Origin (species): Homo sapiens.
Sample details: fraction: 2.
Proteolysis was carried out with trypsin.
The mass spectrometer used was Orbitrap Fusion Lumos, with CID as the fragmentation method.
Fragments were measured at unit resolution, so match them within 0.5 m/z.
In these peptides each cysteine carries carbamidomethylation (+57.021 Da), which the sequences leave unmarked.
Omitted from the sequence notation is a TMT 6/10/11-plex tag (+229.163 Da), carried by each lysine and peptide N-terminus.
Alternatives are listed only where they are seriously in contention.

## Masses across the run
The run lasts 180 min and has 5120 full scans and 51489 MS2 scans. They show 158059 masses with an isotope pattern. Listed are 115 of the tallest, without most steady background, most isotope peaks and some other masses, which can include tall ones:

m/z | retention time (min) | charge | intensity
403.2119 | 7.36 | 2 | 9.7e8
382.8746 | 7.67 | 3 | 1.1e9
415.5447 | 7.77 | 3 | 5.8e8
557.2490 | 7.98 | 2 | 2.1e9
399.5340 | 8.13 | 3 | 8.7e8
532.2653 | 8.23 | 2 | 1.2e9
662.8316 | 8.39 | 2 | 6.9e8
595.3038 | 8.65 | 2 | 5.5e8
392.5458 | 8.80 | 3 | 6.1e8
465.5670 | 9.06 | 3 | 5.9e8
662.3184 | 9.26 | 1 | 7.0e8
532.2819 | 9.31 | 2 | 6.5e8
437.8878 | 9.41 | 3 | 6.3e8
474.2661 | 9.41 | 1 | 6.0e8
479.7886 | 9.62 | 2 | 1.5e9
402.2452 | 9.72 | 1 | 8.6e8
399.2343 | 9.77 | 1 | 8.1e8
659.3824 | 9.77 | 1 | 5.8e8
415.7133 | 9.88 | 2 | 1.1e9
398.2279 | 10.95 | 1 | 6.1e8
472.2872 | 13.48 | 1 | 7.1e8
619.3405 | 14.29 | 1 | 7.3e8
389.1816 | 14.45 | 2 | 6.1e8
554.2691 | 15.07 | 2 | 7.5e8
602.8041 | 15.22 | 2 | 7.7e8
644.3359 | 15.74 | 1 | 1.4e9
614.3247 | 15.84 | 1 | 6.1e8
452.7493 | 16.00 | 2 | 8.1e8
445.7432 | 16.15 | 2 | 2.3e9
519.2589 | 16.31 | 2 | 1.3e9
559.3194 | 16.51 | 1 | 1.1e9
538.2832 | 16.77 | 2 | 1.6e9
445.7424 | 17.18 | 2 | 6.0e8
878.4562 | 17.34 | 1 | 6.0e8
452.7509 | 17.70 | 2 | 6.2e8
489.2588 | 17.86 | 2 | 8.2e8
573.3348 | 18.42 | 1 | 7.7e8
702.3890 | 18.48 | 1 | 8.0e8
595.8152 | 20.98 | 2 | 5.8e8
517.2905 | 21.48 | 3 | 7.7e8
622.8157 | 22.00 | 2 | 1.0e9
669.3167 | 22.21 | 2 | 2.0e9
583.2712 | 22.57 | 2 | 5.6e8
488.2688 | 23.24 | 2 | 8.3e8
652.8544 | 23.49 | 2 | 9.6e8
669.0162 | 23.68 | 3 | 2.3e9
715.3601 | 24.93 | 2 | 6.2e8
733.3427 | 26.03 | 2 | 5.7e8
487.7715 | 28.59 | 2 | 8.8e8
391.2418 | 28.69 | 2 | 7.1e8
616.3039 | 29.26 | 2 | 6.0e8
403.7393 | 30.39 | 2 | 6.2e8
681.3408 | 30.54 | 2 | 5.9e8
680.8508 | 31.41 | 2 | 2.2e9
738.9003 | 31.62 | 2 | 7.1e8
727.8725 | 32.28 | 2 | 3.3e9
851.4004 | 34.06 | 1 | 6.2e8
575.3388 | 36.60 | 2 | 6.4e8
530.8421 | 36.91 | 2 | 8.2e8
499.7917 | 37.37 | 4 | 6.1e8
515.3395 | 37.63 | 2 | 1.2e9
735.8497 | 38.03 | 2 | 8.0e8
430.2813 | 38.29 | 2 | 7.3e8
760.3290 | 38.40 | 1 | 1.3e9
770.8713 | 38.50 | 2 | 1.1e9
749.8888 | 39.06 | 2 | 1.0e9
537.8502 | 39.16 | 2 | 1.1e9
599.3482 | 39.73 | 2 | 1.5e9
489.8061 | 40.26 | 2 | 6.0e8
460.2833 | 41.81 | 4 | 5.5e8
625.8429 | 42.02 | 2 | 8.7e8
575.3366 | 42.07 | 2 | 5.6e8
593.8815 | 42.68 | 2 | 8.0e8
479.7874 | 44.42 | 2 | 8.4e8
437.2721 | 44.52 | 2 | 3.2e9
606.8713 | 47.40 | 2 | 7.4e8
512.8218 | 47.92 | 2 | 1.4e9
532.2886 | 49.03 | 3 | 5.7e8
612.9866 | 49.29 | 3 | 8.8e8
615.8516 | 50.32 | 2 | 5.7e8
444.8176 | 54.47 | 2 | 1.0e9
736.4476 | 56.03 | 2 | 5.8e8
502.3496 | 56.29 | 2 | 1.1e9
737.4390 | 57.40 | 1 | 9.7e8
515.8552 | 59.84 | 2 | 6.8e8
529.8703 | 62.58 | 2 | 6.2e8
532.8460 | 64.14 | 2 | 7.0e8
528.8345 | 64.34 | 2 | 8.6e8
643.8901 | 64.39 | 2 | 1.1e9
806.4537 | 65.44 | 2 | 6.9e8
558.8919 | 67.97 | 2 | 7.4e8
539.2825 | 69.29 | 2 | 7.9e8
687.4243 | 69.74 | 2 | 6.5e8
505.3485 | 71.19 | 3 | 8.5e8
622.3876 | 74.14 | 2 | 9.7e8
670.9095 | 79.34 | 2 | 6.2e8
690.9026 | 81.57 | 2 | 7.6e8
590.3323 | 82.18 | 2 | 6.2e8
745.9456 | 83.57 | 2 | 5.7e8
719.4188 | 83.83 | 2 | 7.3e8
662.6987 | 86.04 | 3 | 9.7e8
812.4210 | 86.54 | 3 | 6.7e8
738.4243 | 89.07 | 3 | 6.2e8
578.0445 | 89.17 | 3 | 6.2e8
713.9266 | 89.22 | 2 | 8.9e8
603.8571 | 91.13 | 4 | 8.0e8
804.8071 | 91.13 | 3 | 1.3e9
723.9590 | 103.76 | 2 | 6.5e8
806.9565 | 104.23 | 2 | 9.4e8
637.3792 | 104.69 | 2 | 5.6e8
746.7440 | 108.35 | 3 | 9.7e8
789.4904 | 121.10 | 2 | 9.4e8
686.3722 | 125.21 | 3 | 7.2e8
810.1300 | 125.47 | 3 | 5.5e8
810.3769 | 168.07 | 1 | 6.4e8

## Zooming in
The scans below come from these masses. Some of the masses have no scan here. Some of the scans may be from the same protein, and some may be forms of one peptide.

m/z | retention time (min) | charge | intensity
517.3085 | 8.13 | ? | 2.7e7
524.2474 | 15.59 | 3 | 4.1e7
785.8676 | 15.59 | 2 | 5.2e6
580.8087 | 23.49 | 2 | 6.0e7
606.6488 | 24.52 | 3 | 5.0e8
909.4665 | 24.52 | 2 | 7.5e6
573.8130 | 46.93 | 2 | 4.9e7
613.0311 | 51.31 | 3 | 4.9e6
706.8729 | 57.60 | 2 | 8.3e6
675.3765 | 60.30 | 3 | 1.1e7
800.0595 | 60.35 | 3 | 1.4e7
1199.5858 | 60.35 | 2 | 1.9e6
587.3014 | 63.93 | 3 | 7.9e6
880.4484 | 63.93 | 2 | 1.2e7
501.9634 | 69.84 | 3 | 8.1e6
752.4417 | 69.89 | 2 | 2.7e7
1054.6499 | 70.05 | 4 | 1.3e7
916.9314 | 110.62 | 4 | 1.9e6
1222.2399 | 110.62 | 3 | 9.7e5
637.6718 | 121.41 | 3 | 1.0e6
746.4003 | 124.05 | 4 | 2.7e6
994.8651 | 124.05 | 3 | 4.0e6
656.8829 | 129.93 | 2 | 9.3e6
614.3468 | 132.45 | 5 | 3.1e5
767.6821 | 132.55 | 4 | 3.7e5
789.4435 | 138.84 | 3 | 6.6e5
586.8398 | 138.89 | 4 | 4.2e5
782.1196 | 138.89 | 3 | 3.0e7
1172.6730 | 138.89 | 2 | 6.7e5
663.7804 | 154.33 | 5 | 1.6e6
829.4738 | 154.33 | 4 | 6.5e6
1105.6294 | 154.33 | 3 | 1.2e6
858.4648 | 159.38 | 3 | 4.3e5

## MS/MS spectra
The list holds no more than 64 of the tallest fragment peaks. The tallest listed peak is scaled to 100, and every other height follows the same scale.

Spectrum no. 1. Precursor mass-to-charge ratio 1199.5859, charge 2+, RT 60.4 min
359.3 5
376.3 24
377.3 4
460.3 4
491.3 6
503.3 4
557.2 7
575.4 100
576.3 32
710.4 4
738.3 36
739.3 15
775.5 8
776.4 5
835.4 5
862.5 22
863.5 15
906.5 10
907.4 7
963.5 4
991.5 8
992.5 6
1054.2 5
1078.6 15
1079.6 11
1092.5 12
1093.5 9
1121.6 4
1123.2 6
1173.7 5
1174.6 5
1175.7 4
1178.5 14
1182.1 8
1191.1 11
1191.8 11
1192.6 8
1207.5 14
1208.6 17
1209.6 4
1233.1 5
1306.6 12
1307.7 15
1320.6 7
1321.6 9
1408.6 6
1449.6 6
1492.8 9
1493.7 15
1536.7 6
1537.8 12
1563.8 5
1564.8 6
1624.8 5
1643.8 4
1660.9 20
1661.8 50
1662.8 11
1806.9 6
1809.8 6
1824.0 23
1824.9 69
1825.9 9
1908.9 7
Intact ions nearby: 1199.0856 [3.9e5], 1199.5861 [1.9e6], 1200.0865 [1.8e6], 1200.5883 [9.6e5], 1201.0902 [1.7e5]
Peak assignments:
575.4 → b3
738.3 → b4
576.3 → b3 13C
376.3 → y1
1824.0 → y15
862.5 → y6
1660.9 → y14
863.5 → y6 13C
1078.6 → y8
739.3 → b4 13C
1207.5 → b9
1092.5 → b8
1306.6 → y10
1079.6 → y8 13C
1191.8 → y9
906.5 → b6
1093.5 → b8 13C
1492.8 → y12
775.5 → y5
1192.6 → y9 13C
991.5 → y7
907.4 → b6 13C
1320.6 → b10
557.2 → b3-H2O
491.3 → y2
1806.9 → y15-NH3
992.5 → y7 13C
1536.7 → b12
1173.7 → y9-H2O
835.4 → b5
1563.8 → y13
776.4 → y5 13C
710.4 → a4
460.3 → b2
963.5 → b7
1643.8 → y14-NH3
377.3 → y1 13C
Top candidate: ETDYPAGEDLSESGQVDK
Probability correct: 99%
Source protein: C-Jun-amino-terminal kinase-interacting protein 4 (SPAG9, O60271)

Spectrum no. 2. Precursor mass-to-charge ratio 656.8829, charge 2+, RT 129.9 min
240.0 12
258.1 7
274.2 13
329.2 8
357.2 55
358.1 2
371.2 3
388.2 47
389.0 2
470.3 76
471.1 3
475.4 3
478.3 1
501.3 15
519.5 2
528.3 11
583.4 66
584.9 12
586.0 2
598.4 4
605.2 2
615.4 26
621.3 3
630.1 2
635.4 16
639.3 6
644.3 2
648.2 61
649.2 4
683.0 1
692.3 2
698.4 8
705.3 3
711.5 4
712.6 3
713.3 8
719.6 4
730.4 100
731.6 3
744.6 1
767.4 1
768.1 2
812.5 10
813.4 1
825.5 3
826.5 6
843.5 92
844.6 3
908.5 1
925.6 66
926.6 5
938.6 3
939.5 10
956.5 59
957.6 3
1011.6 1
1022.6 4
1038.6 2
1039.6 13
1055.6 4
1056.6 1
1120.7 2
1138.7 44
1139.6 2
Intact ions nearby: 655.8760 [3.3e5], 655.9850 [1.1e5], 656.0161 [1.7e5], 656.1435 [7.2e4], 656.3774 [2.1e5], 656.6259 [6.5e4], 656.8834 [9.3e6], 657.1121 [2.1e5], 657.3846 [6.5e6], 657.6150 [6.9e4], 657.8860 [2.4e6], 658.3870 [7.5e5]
Peak assignments: none
Top candidate: no reliable match

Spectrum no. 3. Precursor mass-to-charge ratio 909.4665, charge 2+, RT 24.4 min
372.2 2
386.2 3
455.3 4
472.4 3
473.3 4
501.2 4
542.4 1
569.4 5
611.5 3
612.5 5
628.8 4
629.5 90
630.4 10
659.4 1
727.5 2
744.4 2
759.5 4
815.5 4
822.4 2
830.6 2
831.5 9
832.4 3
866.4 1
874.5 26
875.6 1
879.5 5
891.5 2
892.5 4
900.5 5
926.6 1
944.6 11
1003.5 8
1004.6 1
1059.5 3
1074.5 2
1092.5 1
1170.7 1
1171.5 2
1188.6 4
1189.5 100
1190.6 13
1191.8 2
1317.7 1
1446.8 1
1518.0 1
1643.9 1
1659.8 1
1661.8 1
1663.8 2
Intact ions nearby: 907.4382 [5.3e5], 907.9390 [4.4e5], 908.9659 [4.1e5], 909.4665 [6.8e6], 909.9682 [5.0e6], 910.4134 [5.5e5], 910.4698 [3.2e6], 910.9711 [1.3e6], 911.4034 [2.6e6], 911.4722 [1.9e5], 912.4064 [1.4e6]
Peak assignments:
1189.5 → b9
629.5 → y3
874.5 → b6
1190.6 → b9 13C
944.6 → y6
1003.5 → b7
900.5 → precursor-H2O++
501.2 → b3
473.3 → a3
1188.6 → y8
815.5 → y5
1059.5 → y7
611.5 → y3-H2O
1074.5 → b8
744.4 → y4
1004.6 → b7 13C
1643.9 → b11
875.6 → b6 13C
926.6 → y6-H2O
1170.7 → y8-H2O
Top candidate: AAEEEDEADPKR
Probability correct: 99%
Source protein: Parathymosin (PTMS, P20962)

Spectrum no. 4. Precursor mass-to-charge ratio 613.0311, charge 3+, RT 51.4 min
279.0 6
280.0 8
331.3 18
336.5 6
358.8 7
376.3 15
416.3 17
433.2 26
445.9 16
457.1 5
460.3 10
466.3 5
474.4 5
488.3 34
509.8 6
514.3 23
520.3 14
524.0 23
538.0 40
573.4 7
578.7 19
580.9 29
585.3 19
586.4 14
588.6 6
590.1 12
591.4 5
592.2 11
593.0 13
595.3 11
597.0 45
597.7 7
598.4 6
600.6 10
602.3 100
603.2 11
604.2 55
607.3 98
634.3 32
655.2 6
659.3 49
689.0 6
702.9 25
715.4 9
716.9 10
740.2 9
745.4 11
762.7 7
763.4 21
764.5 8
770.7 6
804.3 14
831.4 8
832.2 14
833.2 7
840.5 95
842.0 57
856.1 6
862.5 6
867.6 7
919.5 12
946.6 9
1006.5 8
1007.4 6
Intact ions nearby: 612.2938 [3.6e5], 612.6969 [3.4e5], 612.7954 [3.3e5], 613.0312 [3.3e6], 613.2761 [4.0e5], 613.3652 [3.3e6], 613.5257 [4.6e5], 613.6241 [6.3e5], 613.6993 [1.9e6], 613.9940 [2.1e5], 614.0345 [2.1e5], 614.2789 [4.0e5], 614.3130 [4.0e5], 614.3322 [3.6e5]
Peak assignments:
602.3 → b7++
607.3 → precursor-H2O+++
659.3 → b8++
538.0 → b6++
488.3 → b5++
634.3 → y4
433.2 → y2
702.9 → b9++
763.4 → y5
416.3 → b3++ or y2-NH3
376.3 → y1
520.3 → y3
919.5 → y7
460.3 → y7++ or b4++
831.4 → b3
764.5 → y5 13C
1006.5 → y8
862.5 → y6
1007.4 → y8 13C
Top candidate: KLMSGVENSGK
Probability correct: 99%
Source protein: Activating signal cointegrator 1 (TRIP4, Q15650)

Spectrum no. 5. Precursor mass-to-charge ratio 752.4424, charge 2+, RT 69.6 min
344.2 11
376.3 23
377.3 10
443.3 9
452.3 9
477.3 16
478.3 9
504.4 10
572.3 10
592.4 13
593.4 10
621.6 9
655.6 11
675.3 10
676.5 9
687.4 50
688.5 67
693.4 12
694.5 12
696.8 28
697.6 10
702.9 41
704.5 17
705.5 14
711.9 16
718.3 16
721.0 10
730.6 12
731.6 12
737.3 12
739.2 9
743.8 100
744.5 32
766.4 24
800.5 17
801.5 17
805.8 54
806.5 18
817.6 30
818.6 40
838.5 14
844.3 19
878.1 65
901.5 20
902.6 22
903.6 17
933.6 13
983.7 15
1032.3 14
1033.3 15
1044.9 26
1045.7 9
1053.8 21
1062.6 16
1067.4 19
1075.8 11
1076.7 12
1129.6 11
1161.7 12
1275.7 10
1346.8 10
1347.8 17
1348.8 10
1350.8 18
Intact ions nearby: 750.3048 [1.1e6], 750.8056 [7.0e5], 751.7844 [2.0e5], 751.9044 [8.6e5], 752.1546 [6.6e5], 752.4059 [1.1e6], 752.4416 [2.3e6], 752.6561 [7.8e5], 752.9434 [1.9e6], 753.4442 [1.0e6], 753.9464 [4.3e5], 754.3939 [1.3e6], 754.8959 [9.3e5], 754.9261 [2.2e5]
Peak assignments:
743.8 → precursor-H2O++
687.4 → b4
817.6 → y5
376.3 → y1
704.5 → y4
800.5 → b5
344.2 → b1
572.3 → b3
504.4 → y2
443.3 → b2
Top candidate: NVEDISLQK
Probability correct: 98%
Source protein: Isoform 3 of Dystonin (DST, Q03001-3)

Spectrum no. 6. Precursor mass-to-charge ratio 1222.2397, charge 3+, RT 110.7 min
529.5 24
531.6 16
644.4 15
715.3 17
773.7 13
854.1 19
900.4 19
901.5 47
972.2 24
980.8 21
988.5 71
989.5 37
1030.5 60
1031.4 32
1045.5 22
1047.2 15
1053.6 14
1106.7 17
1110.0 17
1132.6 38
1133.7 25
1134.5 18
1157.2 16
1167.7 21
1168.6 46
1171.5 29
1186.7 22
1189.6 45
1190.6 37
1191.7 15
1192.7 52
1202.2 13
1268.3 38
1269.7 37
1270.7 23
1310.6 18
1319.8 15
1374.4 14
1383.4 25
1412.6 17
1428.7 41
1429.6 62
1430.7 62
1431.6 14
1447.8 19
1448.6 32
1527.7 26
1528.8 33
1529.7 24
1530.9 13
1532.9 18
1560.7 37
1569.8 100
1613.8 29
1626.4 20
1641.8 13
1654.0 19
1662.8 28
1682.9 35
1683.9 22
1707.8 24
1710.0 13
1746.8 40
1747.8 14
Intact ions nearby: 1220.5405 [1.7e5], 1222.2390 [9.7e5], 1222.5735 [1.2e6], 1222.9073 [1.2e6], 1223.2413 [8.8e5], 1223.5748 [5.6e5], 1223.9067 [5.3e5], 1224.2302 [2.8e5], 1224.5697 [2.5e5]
Peak assignments:
988.5 → b6
1430.7 → b11-NH3 13C
1429.6 → b11-NH3
1030.5 → y8
901.5 → y7
1189.6 → b9
1428.7 → y11
1132.6 → b8
989.5 → b6 13C
1269.7 → b10-NH3
1190.6 → b9 13C
1031.4 → y8 13C
1171.5 → b9-H2O
1527.7 → y12
1133.7 → b8 13C
529.5 → y4
1270.7 → b10-NH3 13C
1045.5 → b7
1167.7 → y9
854.1 → b13++
900.4 → y15++
1310.6 → y22++
1110.0 → y18++ or b18-H2O++
644.4 → y5
1053.6 → y17++
Top candidate: IVCEQEGSGPCLFCGTLVCTHEEQDILQR
Probability correct: 99%
Source protein: Activating signal cointegrator 1 (TRIP4, Q15650)

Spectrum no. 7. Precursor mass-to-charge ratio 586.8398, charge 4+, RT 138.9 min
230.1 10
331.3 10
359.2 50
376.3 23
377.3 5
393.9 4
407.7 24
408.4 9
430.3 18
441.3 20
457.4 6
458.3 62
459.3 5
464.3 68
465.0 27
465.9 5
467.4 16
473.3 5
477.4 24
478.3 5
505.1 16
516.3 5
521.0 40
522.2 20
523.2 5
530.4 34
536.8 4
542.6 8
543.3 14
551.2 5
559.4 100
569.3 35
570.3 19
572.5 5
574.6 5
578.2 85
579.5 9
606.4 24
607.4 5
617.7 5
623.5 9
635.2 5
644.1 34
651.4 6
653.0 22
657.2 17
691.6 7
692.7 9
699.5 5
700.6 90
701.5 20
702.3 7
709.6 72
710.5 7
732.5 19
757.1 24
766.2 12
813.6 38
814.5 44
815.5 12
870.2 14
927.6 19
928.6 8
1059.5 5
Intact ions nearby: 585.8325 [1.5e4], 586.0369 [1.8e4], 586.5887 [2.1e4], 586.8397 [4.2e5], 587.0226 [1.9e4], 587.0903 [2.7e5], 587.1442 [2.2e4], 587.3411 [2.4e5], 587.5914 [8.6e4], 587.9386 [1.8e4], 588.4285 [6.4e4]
Peak assignments:
559.4 → a3
700.6 → y10-H2O++
709.6 → y10++
464.3 → b6++
458.3 → b2
359.2 → b1
814.5 → b5
521.0 → b7++
813.6 → b12++
569.3 → b3-H2O
644.1 → y9-H2O++
606.4 → y3
757.1 → b11++ or y11-H2O++
477.4 → y2
376.3 → y1
653.0 → y9++
927.6 → b6
430.3 → a2
870.2 → b13++
766.2 → y11++
331.3 → a1
579.5 → y8-H2O++
928.6 → b6 13C
478.3 → y2 13C
377.3 → y1 13C
607.4 → y3 13C
Top candidate: EVENLILENTQLLETK
Probability correct: 99%
Source protein: C-Jun-amino-terminal kinase-interacting protein 4 (SPAG9, O60271)

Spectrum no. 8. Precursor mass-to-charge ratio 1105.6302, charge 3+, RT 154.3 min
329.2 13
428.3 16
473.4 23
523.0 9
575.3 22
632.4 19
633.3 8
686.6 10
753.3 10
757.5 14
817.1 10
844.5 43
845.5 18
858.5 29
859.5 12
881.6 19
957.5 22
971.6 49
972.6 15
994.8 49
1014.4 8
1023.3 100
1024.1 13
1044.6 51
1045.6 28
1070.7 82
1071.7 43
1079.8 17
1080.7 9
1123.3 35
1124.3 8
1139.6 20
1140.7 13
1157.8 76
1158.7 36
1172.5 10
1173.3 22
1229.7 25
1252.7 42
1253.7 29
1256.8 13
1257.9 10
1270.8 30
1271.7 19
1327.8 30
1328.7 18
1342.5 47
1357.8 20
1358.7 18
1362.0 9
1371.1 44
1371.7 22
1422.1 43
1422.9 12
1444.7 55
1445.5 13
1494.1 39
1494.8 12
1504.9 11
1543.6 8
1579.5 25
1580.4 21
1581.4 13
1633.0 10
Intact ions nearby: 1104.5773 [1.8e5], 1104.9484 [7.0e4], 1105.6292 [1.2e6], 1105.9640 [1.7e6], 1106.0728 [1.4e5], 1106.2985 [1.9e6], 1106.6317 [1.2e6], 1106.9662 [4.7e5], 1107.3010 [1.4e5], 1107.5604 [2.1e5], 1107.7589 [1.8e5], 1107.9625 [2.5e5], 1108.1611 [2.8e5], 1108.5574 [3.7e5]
Peak assignments:
1023.3 → y17++
1070.7 → b8
1157.8 → y9
1444.7 → y25++
1044.6 → y8
994.8 → y16++
971.6 → b7
1342.5 → y23++
1371.1 → y24++
1422.1 → b25++
1071.7 → b8 13C
844.5 → y6
1252.7 → b10-H2O
1494.1 → y26++
1158.7 → y9 13C
1123.3 → y19++
1270.8 → b10
1327.8 → b11
858.5 → b6
1253.7 → b10-H2O 13C
1045.6 → y8 13C
473.4 → y2
575.3 → b3
957.5 → y7
1139.6 → b9-H2O or y9-H2O
1357.8 → y11
632.4 → b4
1271.7 → b10 13C
881.6 → y14++
845.5 → y6 13C
1328.7 → b11 13C
1358.7 → y11 13C
1079.8 → y18++ or b18++
428.3 → b2
972.6 → b7 13C
757.5 → y5
1256.8 → y10
329.2 → b1
859.5 → b6 13C
1504.9 → y12
817.1 → y13++
686.6 → y4
753.3 → y12++
1257.9 → y10 13C
1172.5 → y20++
1633.0 → y13
523.0 → y8++
1362.0 → y24-H2O++
633.3 → b4 13C
Top candidate: VVFGPELVSLGPEEQFTVLSLSAGRPK
Probability correct: 99%
Source protein: Major vault protein (MVP, Q14764)

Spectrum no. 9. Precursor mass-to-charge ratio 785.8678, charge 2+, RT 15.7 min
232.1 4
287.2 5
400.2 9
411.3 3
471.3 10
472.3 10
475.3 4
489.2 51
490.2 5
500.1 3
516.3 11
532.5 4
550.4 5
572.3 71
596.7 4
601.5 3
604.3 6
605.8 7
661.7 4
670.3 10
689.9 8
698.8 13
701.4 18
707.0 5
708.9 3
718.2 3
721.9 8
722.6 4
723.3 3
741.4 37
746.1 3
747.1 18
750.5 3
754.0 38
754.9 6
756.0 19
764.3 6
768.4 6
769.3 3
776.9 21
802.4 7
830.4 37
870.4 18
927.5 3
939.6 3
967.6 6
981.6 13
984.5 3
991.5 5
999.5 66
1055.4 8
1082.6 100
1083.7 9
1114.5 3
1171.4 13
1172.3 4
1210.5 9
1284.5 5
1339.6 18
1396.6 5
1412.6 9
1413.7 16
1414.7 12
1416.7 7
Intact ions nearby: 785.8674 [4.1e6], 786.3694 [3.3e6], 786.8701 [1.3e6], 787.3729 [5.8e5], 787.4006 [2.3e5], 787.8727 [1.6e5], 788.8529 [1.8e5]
Peak assignments:
1082.6 → b8
572.3 → b4
999.5 → y8
489.2 → y4
741.4 → y6
830.4 → b6
776.9 → precursor-H2O++
701.4 → b5
1339.6 → b10
870.4 → y7
1171.4 → y10
698.8 → b11++
670.3 → b10++
472.3 → y4-NH3
471.3 → y4-H2O
1083.7 → b8 13C
1210.5 → b9
400.2 → b2
802.4 → a6
605.8 → b9++
604.3 → y5
967.6 → b7
490.2 → y4 13C
1284.5 → y11
1396.6 → b11
287.2 → b1
1172.3 → y10 13C
232.1 → y2
939.6 → a7
723.3 → y6-H2O
1114.5 → y9
Top candidate: GIGDEEHDQEGR
Probability correct: 99%
Source protein: DNA repair nuclease/redox regulator APEX1 (APEX1, P27695)

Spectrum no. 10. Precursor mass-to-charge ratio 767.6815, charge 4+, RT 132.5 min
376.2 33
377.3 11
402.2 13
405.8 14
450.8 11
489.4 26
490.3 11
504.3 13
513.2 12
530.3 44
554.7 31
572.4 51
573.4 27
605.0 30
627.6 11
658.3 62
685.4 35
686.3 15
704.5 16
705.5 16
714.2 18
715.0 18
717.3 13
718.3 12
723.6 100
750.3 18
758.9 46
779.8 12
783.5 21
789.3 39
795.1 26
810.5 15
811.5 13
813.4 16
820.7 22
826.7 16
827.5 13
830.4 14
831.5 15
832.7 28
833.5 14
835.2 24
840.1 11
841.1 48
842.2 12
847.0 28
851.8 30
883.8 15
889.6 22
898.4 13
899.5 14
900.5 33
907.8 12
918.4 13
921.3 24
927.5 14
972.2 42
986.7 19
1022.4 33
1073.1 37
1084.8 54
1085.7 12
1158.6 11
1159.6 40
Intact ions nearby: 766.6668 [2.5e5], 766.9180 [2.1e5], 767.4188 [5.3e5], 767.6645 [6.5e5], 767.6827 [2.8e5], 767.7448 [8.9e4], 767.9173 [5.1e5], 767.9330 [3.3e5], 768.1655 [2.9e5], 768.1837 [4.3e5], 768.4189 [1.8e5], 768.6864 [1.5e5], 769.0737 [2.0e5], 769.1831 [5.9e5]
Peak assignments:
723.6 → b15+++
658.3 → b13+++
1084.8 → b15++
530.3 → y3
376.2 → y1
900.5 → y7
986.7 → b13++
750.3 → b11++
402.2 → y6++
450.8 → y7++
Top candidate: FPLVADLFHDDKDPVPATTPGK
Probability correct: 99%
Source protein: Unconventional myosin-Vb (MYO5B, Q9ULV0)

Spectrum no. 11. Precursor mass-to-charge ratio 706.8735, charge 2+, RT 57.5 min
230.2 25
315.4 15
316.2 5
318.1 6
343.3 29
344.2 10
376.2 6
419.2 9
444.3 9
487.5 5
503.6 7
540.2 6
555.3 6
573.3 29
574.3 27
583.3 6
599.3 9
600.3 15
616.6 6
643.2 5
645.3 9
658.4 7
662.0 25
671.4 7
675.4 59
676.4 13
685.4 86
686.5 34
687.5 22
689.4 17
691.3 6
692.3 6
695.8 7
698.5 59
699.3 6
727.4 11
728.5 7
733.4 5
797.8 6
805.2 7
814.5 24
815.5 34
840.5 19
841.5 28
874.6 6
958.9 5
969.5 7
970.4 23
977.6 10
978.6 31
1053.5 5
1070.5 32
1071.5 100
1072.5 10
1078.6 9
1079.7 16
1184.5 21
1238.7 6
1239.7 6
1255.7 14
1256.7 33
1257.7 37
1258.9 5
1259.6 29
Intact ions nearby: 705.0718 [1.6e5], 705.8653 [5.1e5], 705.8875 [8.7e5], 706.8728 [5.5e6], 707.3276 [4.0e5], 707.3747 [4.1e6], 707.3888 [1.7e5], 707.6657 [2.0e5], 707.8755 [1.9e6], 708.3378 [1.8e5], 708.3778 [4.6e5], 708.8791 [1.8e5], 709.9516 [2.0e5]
Peak assignments:
1070.5 → y8
343.3 → b1
573.3 → b3
814.5 → b5
840.5 → y6
315.4 → a1
727.4 → y5
977.6 → b6
444.3 → b2
419.2 → y3-NH3
1078.6 → b7
599.3 → y4
969.5 → y7
658.4 → a4
1238.7 → b8
318.1 → y2-NH3
555.3 → b3-H2O
1053.5 → y8-NH3
Top candidate: ITEIQYTCR
Probability correct: 99%
Source protein: Isoform 3 of Dystonin (DST, Q03001-3)

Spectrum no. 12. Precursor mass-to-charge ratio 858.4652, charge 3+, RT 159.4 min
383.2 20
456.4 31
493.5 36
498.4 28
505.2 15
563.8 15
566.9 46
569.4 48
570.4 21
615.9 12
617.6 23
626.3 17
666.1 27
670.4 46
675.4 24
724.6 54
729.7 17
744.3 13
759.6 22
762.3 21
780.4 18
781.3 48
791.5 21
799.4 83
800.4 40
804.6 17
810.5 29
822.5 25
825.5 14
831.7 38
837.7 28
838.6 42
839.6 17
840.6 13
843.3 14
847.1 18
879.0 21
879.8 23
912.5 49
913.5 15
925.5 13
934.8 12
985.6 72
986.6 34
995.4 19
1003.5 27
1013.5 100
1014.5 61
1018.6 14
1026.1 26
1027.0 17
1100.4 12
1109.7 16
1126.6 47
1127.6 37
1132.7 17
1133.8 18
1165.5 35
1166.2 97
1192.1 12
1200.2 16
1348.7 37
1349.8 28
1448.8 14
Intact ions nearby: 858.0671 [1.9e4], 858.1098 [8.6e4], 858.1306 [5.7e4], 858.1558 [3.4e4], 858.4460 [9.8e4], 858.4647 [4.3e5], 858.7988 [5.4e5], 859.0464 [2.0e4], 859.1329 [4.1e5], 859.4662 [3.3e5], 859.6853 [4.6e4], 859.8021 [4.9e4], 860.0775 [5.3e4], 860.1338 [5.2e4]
Peak assignments:
1013.5 → y9
799.4 → y7
985.6 → b7
1014.5 → y9 13C
724.6 → b11++
912.5 → y8
569.4 → y5 or b3
781.3 → b12++
1126.6 → y10
670.4 → y6
838.6 → b6
800.4 → y7 13C
831.7 → b13++
1127.6 → y10 13C
1348.7 → b10
493.5 → b7++
986.6 → b7 13C
456.4 → b2
810.5 → a6
498.4 → y4
1349.8 → b10 13C
666.1 → b10-H2O++
1003.5 → y18++ or b16++
822.5 → b13-H2O++
879.0 → b14-H2O++
383.2 → y3
1132.7 → b8
839.6 → b6 13C
1200.2 → b20++
913.5 → y8 13C
563.8 → y10++
Top candidate: LLLGPDFFTDVITIETADHAR
Probability correct: 99%
Source protein: Major vault protein (MVP, Q14764)

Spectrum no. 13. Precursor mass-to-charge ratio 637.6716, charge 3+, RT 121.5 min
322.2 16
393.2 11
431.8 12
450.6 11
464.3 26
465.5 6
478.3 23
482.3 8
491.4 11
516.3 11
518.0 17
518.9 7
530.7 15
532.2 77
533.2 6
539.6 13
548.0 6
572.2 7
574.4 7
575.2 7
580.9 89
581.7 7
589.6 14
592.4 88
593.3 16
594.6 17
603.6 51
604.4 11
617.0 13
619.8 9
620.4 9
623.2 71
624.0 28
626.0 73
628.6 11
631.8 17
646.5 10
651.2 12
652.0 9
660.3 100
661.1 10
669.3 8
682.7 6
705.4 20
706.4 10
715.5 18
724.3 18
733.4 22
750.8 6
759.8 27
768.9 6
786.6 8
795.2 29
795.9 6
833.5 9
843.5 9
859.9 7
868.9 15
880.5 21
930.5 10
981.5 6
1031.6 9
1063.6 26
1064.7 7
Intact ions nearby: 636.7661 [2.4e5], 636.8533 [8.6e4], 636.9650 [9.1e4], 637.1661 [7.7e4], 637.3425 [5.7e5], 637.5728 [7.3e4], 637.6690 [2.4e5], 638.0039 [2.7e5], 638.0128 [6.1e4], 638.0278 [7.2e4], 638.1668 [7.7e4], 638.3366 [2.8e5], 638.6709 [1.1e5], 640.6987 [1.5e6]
Peak assignments:
660.3 → b10++
580.9 → y10-H2O++
592.4 → y5
603.6 → b9++
464.3 → y4
478.3 → b2
733.4 → b5
880.5 → b6
705.4 → y6
715.5 → b11-H2O++ or b5-H2O
322.2 → y2
593.3 → y5 13C
868.9 → b14++
393.2 → y3
491.4 → b7++
516.3 → y9++
930.5 → y8
706.4 → y6 13C
1031.6 → y9
833.5 → y7
482.3 → b7-H2O++
786.6 → b13-H2O++
859.9 → b14-H2O++
574.4 → y5-H2O
981.5 → b7
Top candidate: FTPGTFTN(-nh3)QIQAAFR
Probability correct: 90%
Source protein: Small ribosomal subunit protein uS2 (RPSA, P08865)

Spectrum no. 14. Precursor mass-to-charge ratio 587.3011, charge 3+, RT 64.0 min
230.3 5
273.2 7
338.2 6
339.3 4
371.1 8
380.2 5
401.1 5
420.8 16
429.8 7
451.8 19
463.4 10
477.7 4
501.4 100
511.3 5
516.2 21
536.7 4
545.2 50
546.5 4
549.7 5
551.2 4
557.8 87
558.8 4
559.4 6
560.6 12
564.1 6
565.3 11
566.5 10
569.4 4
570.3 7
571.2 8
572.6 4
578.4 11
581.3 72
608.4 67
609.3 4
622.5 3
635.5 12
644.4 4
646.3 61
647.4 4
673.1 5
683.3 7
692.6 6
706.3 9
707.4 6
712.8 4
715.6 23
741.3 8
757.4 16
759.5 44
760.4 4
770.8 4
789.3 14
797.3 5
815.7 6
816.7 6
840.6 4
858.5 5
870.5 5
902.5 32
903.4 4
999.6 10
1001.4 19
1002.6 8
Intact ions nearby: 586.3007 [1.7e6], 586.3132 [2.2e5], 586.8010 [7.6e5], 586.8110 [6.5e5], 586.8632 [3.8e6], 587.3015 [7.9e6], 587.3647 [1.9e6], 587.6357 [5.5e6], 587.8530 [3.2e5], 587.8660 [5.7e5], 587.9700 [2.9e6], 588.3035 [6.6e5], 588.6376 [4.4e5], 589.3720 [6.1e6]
Peak assignments:
501.4 → b7++
557.8 → b8++
581.3 → precursor-H2O+++
608.4 → y11++ or b9++
646.3 → y6
545.2 → y5 or b3
759.5 → y7
902.5 → b6
1001.4 → b7
451.8 → b6++
420.8 → y8-H2O++
789.3 → b5
1002.6 → b7 13C
429.8 → y8++
858.5 → y8
380.2 → y7++
760.4 → y7 13C
647.4 → y6 13C
903.4 → b6 13C
Top candidate: AEDEDIVLTPDGTR
Probability correct: 99%
Source protein: Partitioning defective 3 homolog (PARD3, Q8TEW0)

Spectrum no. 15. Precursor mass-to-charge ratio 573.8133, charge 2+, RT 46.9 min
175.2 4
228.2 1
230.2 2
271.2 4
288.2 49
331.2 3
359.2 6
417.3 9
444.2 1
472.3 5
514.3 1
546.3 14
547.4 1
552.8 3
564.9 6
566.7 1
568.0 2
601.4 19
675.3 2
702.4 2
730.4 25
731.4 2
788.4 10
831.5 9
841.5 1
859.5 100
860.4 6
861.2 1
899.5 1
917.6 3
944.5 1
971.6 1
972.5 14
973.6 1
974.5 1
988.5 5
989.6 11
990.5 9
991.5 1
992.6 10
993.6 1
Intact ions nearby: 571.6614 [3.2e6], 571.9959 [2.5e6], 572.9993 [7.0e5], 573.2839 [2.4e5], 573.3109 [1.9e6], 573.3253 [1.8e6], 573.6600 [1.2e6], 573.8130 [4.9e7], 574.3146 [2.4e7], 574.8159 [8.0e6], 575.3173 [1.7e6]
Peak assignments:
859.5 → b5
288.2 → y2
730.4 → b4
601.4 → b3
972.5 → b6
546.3 → y4
788.4 → y6
417.3 → y3
831.5 → a5
359.2 → b1
860.4 → b5 13C
564.9 → precursor-H2O++
472.3 → b2
271.2 → y2-NH3
175.2 → y1
331.2 → a1
702.4 → a4
675.3 → y5
731.4 → b4 13C
547.4 → y4 13C
841.5 → b5-H2O
973.6 → b6 13C
Top candidate: ELEEELR
Probability correct: 99%
Source protein: C-Jun-amino-terminal kinase-interacting protein 4 (SPAG9, O60271)

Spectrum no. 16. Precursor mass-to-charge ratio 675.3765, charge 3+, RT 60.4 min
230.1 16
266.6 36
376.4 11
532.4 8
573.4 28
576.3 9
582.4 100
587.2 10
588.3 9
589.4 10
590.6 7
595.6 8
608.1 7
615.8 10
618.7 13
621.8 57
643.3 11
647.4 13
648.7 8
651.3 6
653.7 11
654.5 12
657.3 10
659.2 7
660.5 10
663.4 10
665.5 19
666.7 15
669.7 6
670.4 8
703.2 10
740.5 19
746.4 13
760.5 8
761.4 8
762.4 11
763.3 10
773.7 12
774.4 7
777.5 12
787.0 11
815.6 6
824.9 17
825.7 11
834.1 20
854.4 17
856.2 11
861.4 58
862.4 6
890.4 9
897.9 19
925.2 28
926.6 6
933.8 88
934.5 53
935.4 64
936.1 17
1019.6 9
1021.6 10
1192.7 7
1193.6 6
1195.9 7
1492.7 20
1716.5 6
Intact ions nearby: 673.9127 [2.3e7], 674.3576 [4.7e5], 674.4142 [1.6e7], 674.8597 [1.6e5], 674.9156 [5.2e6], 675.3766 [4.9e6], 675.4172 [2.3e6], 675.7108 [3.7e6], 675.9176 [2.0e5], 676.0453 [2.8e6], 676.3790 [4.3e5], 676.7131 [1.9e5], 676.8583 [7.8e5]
Peak assignments:
582.4 → y7++
861.4 → b6
266.6 → y2++
573.4 → y7-H2O++
1492.7 → b11
824.9 → b12++
854.4 → y12++
746.4 → b5
647.4 → y3
777.5 → y4-NH3
376.4 → y1
615.8 → b9++
890.4 → y5-NH3
532.4 → y2
760.5 → y10++
862.4 → b6 13C
669.7 → precursor-H2O+++
Top candidate: SSTIQDQQLFDRK
Probability correct: 95%
Source protein: Actin-binding protein WASF1 (WASF1, Q92558)

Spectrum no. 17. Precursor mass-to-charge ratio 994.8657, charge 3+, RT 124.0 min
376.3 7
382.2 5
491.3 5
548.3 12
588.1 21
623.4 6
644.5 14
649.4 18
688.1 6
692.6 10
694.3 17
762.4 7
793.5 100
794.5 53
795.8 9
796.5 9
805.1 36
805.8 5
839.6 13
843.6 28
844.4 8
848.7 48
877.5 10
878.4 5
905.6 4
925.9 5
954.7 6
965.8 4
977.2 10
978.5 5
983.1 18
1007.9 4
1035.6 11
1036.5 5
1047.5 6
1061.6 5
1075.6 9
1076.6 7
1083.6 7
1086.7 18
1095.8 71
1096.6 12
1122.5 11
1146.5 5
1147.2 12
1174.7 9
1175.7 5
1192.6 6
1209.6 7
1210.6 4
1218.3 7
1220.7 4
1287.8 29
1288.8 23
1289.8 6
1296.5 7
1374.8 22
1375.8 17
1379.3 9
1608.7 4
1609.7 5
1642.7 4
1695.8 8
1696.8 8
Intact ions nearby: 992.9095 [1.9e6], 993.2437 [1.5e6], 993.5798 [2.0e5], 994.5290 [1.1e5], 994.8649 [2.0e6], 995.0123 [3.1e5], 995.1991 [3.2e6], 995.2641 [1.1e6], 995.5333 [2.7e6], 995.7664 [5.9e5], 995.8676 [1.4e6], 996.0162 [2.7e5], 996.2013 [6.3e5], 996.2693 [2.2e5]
Peak assignments:
793.5 → b5
1095.8 → y20++
794.5 → b5 13C
848.7 → y15++
805.1 → y14++
1287.8 → b10
1288.8 → b10 13C
1374.8 → b11
1086.7 → y20-H2O++
649.4 → y4
1375.8 → b11 13C
694.3 → b4
644.5 → b10++
839.6 → y15-H2O++
548.3 → y3
1122.5 → y9
1035.6 → y8
692.6 → y12++
877.5 → y6
1075.6 → b8
1174.7 → b9
1696.8 → y15 13C
1695.8 → y15
1218.3 → b22++
1076.6 → b8 13C
762.4 → y5
376.3 → y1
1296.5 → y11
1209.6 → y10
954.7 → y17++
1192.6 → y10-NH3
623.4 → b3
1175.7 → b9 13C
1036.5 → y8 13C
978.5 → y7
1609.7 → y14 13C
491.3 → y2
878.4 → y6 13C
1608.7 → y14
1210.6 → y10 13C
Top candidate: FFVAVPGQVISPQSSSSGTDLTGDK
Probability correct: 99%
Source protein: C-Jun-amino-terminal kinase-interacting protein 4 (SPAG9, O60271)

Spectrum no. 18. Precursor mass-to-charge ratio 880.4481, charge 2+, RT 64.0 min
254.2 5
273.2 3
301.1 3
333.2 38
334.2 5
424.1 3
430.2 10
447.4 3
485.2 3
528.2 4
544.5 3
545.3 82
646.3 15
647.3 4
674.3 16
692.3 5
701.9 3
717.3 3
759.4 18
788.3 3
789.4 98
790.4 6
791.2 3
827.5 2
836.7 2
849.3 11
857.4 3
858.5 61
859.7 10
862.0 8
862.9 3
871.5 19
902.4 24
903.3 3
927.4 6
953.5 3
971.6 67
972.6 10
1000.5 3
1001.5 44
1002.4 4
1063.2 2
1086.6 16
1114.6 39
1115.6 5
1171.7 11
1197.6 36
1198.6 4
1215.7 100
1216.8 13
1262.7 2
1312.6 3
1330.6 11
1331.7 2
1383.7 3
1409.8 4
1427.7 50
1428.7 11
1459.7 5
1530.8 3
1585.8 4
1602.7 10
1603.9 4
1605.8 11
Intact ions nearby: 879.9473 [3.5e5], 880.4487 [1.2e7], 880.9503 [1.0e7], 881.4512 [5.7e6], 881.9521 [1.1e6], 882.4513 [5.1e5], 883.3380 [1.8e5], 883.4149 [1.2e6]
Same neutral mass as scan 14, at another charge and at about the same time. Shared peaks include that scan's b5, b6, b7, y6, y7 and y8.
Peak assignments:
1215.7 → y11
789.4 → b5
545.3 → y5 or b3
971.6 → y9
858.5 → y8
1427.7 → b11
1001.5 → b7
1114.6 → b8
333.2 → y3
1197.6 → b9-H2O
902.4 → b6
871.5 → precursor-H2O++
759.4 → y7
1086.6 → y10
674.3 → b4
646.3 → y6
1216.8 → y11 13C
1428.7 → b11 13C
1330.6 → y12
430.2 → b2 or y4-H2O
972.6 → y9 13C
859.7 → y8 13C
790.4 → b5 13C
1459.7 → y13
1115.6 → b8 13C
1409.8 → b11-H2O
647.3 → y6 13C
1002.4 → b7 13C
1585.8 → b13
301.1 → b1
273.2 → a1
903.3 → b6 13C
953.5 → y9-H2O
1331.7 → y12 13C
Top candidate: AEDEDIVLTPDGTR
Probability correct: 99%
Source protein: Partitioning defective 3 homolog (PARD3, Q8TEW0)

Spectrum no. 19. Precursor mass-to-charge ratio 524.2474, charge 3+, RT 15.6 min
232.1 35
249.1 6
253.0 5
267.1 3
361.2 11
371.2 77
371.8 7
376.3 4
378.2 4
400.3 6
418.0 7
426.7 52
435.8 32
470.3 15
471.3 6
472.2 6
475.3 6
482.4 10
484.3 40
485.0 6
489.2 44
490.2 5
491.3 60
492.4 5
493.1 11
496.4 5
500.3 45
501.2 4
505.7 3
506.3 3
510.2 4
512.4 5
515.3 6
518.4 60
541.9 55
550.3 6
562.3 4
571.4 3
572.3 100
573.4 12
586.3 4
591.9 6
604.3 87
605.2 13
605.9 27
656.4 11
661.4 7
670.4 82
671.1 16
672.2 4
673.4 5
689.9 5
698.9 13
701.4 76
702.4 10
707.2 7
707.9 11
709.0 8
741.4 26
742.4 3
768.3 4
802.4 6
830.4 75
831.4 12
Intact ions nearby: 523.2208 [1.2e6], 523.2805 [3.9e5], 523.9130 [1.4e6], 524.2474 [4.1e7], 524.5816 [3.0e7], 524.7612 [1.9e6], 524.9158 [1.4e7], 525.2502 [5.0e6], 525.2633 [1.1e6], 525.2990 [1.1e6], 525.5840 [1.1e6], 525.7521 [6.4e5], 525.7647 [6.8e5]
Same neutral mass as scan 9, at another charge and at about the same time. Shared peaks include that scan's b6, b9++, b10++, b11++, y2, y4, y5 and y6.
Peak assignments:
572.3 → b4
604.3 → y5
670.4 → b10++
371.2 → y6++
701.4 → b5
830.4 → b6
518.4 → precursor-H2O+++
541.9 → b8++
500.3 → y8++
489.2 → y4
484.3 → b7++
232.1 → y2
435.8 → y7++
605.9 → b9++
741.4 → y6
698.9 → b11++
605.2 → y5 13C
831.4 → b6 13C
573.4 → b4 13C
361.2 → y3
702.4 → b5 13C
400.3 → b2
472.2 → y4-NH3
490.2 → y4 13C
742.4 → y6 13C
Top candidate: GIGDEEHDQEGR
Probability correct: 99%
Source protein: DNA repair nuclease/redox regulator APEX1 (APEX1, P27695)

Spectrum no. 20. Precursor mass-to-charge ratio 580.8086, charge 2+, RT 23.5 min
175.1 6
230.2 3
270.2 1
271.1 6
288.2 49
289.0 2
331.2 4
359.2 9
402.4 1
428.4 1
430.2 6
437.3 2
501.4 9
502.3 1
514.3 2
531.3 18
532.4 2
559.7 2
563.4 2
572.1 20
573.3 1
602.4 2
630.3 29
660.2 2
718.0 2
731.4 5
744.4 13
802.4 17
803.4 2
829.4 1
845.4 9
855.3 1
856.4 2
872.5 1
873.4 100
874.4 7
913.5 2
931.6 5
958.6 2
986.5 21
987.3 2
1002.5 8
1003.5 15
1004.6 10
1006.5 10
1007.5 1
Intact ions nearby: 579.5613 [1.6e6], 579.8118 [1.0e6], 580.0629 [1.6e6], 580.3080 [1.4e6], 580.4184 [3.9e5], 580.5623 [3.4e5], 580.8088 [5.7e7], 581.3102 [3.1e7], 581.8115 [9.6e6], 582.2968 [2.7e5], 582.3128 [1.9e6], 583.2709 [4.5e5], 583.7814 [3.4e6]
Peak assignments:
873.4 → b6
288.2 → y2
630.3 → b4
986.5 → b7
572.1 → precursor-H2O++
531.3 → y4
802.4 → y7
744.4 → b5
845.4 → a6
359.2 → b1
501.4 → b3
874.4 → b6 13C
271.1 → y2-NH3
430.2 → b2
175.1 → y1
731.4 → y6
331.2 → a1
514.3 → y4-NH3
602.4 → a4
987.3 → b7 13C
803.4 → y7 13C
532.4 → y4 13C
502.3 → b3 13C
Top candidate: EAAENELR
Probability correct: 99%
Source protein: Isoform 3 of Dystonin (DST, Q03001-3)

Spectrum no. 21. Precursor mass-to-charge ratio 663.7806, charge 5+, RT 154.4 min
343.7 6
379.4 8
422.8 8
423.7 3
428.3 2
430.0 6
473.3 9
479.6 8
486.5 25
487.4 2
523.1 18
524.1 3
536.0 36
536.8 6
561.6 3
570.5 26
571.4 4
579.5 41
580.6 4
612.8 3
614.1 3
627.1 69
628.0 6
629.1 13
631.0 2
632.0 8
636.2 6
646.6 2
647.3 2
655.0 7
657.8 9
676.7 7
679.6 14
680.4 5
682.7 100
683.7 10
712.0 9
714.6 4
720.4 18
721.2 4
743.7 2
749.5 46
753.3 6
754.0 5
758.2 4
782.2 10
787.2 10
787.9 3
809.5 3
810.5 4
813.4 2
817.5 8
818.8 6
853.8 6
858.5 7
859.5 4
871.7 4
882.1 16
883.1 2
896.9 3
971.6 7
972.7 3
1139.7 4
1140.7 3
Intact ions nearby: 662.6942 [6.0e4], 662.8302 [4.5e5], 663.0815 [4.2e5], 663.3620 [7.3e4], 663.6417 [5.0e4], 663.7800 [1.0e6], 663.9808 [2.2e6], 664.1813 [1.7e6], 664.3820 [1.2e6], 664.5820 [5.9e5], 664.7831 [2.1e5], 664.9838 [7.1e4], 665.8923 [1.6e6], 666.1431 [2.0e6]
The same neutral mass as scan 8, in a different charge state and at about the same time. The peaks in common include scan 8's b2, b6, b7, y2 and y8++.
Peak assignments:
682.7 → y17+++
749.5 → y19+++
579.5 → y9++ or b9++
536.0 → b8++
486.5 → b7++
523.1 → y8++
720.4 → y18+++
679.6 → y11++
629.1 → y3 or y10++
782.2 → y20+++
473.3 → y2
479.6 → y7++
422.8 → y6++
971.6 → b7
858.5 → b6
859.5 → b6 13C
972.7 → b7 13C
428.3 → b2
Top candidate: VVFGPELVSLGPEEQFTVLSLSAGRPK
Probability correct: 99%
Source protein: Major vault protein (MVP, Q14764)

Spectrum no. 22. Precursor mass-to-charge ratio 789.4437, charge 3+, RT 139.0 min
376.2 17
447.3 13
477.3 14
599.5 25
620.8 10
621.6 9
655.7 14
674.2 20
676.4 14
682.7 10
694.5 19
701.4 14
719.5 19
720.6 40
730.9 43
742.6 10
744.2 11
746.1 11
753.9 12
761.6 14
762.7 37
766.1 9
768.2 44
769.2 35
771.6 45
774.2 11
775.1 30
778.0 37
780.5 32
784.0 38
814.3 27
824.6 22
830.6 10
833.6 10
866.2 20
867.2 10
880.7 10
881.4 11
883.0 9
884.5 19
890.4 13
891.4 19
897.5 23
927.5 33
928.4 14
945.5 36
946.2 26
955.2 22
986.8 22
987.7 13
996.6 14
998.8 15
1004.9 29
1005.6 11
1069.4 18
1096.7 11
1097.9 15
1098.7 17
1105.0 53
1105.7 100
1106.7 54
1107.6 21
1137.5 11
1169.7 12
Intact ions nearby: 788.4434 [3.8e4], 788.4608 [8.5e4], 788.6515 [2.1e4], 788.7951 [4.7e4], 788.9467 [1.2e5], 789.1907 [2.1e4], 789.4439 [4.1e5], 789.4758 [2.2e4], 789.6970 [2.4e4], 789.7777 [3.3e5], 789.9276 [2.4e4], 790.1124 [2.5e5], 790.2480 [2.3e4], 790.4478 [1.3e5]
Peak assignments: none
Top candidate: no confident match

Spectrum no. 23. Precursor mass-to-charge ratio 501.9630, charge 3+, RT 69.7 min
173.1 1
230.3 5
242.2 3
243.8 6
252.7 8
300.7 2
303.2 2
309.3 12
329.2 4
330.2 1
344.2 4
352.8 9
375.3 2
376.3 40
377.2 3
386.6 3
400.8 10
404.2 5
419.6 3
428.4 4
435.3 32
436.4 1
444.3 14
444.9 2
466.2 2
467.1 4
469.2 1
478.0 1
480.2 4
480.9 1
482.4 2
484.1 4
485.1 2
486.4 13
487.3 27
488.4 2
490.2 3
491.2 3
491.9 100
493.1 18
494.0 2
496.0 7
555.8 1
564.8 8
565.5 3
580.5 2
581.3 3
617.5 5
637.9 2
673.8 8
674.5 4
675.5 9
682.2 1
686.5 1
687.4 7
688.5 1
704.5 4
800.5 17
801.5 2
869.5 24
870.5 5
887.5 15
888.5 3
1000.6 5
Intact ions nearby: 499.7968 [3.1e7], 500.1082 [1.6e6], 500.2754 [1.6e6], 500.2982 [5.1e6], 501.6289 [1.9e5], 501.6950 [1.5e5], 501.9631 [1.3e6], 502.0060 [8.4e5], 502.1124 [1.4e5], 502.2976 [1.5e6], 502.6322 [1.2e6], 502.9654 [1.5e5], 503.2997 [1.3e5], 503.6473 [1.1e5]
Same neutral mass as scan 5, at another charge and at about the same time. Recurring here: that scan's b4, b5, y1 and y4.
Peak assignments:
491.9 → b7-H2O++
376.3 → y1
435.3 → b6-H2O++
487.3 → y2-NH3
869.5 → b6-H2O
800.5 → b5
887.5 → b6
444.3 → b6++
486.4 → y2-H2O
309.3 → y3++
352.8 → y4++
252.7 → y2++
564.8 → b8++
687.4 → b4
1000.6 → b7
617.5 → y3
704.5 → y4
377.2 → y1 13C
888.5 → b6 13C
801.5 → b5 13C
488.4 → y2-NH3 13C
688.5 → b4 13C
Top candidate: NVEDISLQK
Probability correct: 99%
Source protein: Isoform 3 of Dystonin (DST, Q03001-3)

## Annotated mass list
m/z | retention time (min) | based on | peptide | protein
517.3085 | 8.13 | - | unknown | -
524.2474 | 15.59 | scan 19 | GIGDEEHDQEGR | APEX1
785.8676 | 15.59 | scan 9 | GIGDEEHDQEGR | APEX1
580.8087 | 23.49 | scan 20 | EAAENELR | DST
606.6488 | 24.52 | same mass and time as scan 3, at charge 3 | AAEEEDEADPKR | PTMS
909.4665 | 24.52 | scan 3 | AAEEEDEADPKR | PTMS
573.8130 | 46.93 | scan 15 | ELEEELR | SPAG9
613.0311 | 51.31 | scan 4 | KLMSGVENSGK | TRIP4
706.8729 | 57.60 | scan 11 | ITEIQYTCR | DST
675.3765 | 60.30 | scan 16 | SSTIQDQQLFDRK | WASF1
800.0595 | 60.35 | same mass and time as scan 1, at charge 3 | ETDYPAGEDLSESGQVDK | SPAG9
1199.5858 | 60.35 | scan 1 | ETDYPAGEDLSESGQVDK | SPAG9
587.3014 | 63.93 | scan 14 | AEDEDIVLTPDGTR | PARD3
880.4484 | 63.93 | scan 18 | AEDEDIVLTPDGTR | PARD3
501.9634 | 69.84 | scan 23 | NVEDISLQK | DST
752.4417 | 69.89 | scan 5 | NVEDISLQK | DST
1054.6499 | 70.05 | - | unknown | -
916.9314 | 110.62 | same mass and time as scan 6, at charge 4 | IVCEQEGSGPCLFCGTLVCTHEEQDILQR | TRIP4
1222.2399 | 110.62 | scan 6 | IVCEQEGSGPCLFCGTLVCTHEEQDILQR | TRIP4
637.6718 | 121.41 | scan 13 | FTPGTFTN(-nh3)QIQAAFR | RPSA
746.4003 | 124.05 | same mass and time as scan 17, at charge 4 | FFVAVPGQVISPQSSSSGTDLTGDK | SPAG9
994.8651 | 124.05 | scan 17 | FFVAVPGQVISPQSSSSGTDLTGDK | SPAG9
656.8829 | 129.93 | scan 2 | unknown | -
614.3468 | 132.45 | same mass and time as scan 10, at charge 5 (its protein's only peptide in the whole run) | FPLVADLFHDDKDPVPATTPGK | MYO5B (rests on one peptide)
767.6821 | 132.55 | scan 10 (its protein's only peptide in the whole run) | FPLVADLFHDDKDPVPATTPGK | MYO5B (rests on one peptide)
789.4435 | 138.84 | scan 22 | unknown | -
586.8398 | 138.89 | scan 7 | EVENLILENTQLLETK | SPAG9
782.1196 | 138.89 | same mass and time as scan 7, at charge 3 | EVENLILENTQLLETK | SPAG9
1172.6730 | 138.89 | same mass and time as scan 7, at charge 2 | EVENLILENTQLLETK | SPAG9
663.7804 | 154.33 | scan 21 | VVFGPELVSLGPEEQFTVLSLSAGRPK | MVP
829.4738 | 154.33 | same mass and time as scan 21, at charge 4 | VVFGPELVSLGPEEQFTVLSLSAGRPK | MVP
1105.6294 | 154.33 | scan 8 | VVFGPELVSLGPEEQFTVLSLSAGRPK | MVP
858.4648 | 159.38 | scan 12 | LLLGPDFFTDVITIETADHAR | MVP

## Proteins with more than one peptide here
- Scans 1, 7, 15 and 17: 4 peptides of C-Jun-amino-terminal kinase-interacting protein 4 (SPAG9, O60271). These scans cover residues 409-424, 468-474, 803-820 and 1228-1252 of its 1321 residues.
- Scans 4 and 6: 2 peptides of Activating signal cointegrator 1 (TRIP4, Q15650). These scans cover residues 190-218 and 229-239 of its 581 residues.
- Scans 5, 11, 20 and 23: 3 peptides of Isoform 3 of Dystonin (DST, Q03001-3). These scans cover residues 1166-1173, 1178-1186 and 1323-1331 of its 2649 residues.
- Scans 8, 12 and 21: 2 peptides of Major vault protein (MVP, Q14764). These scans cover residues 480-506 and 516-536 of its 893 residues.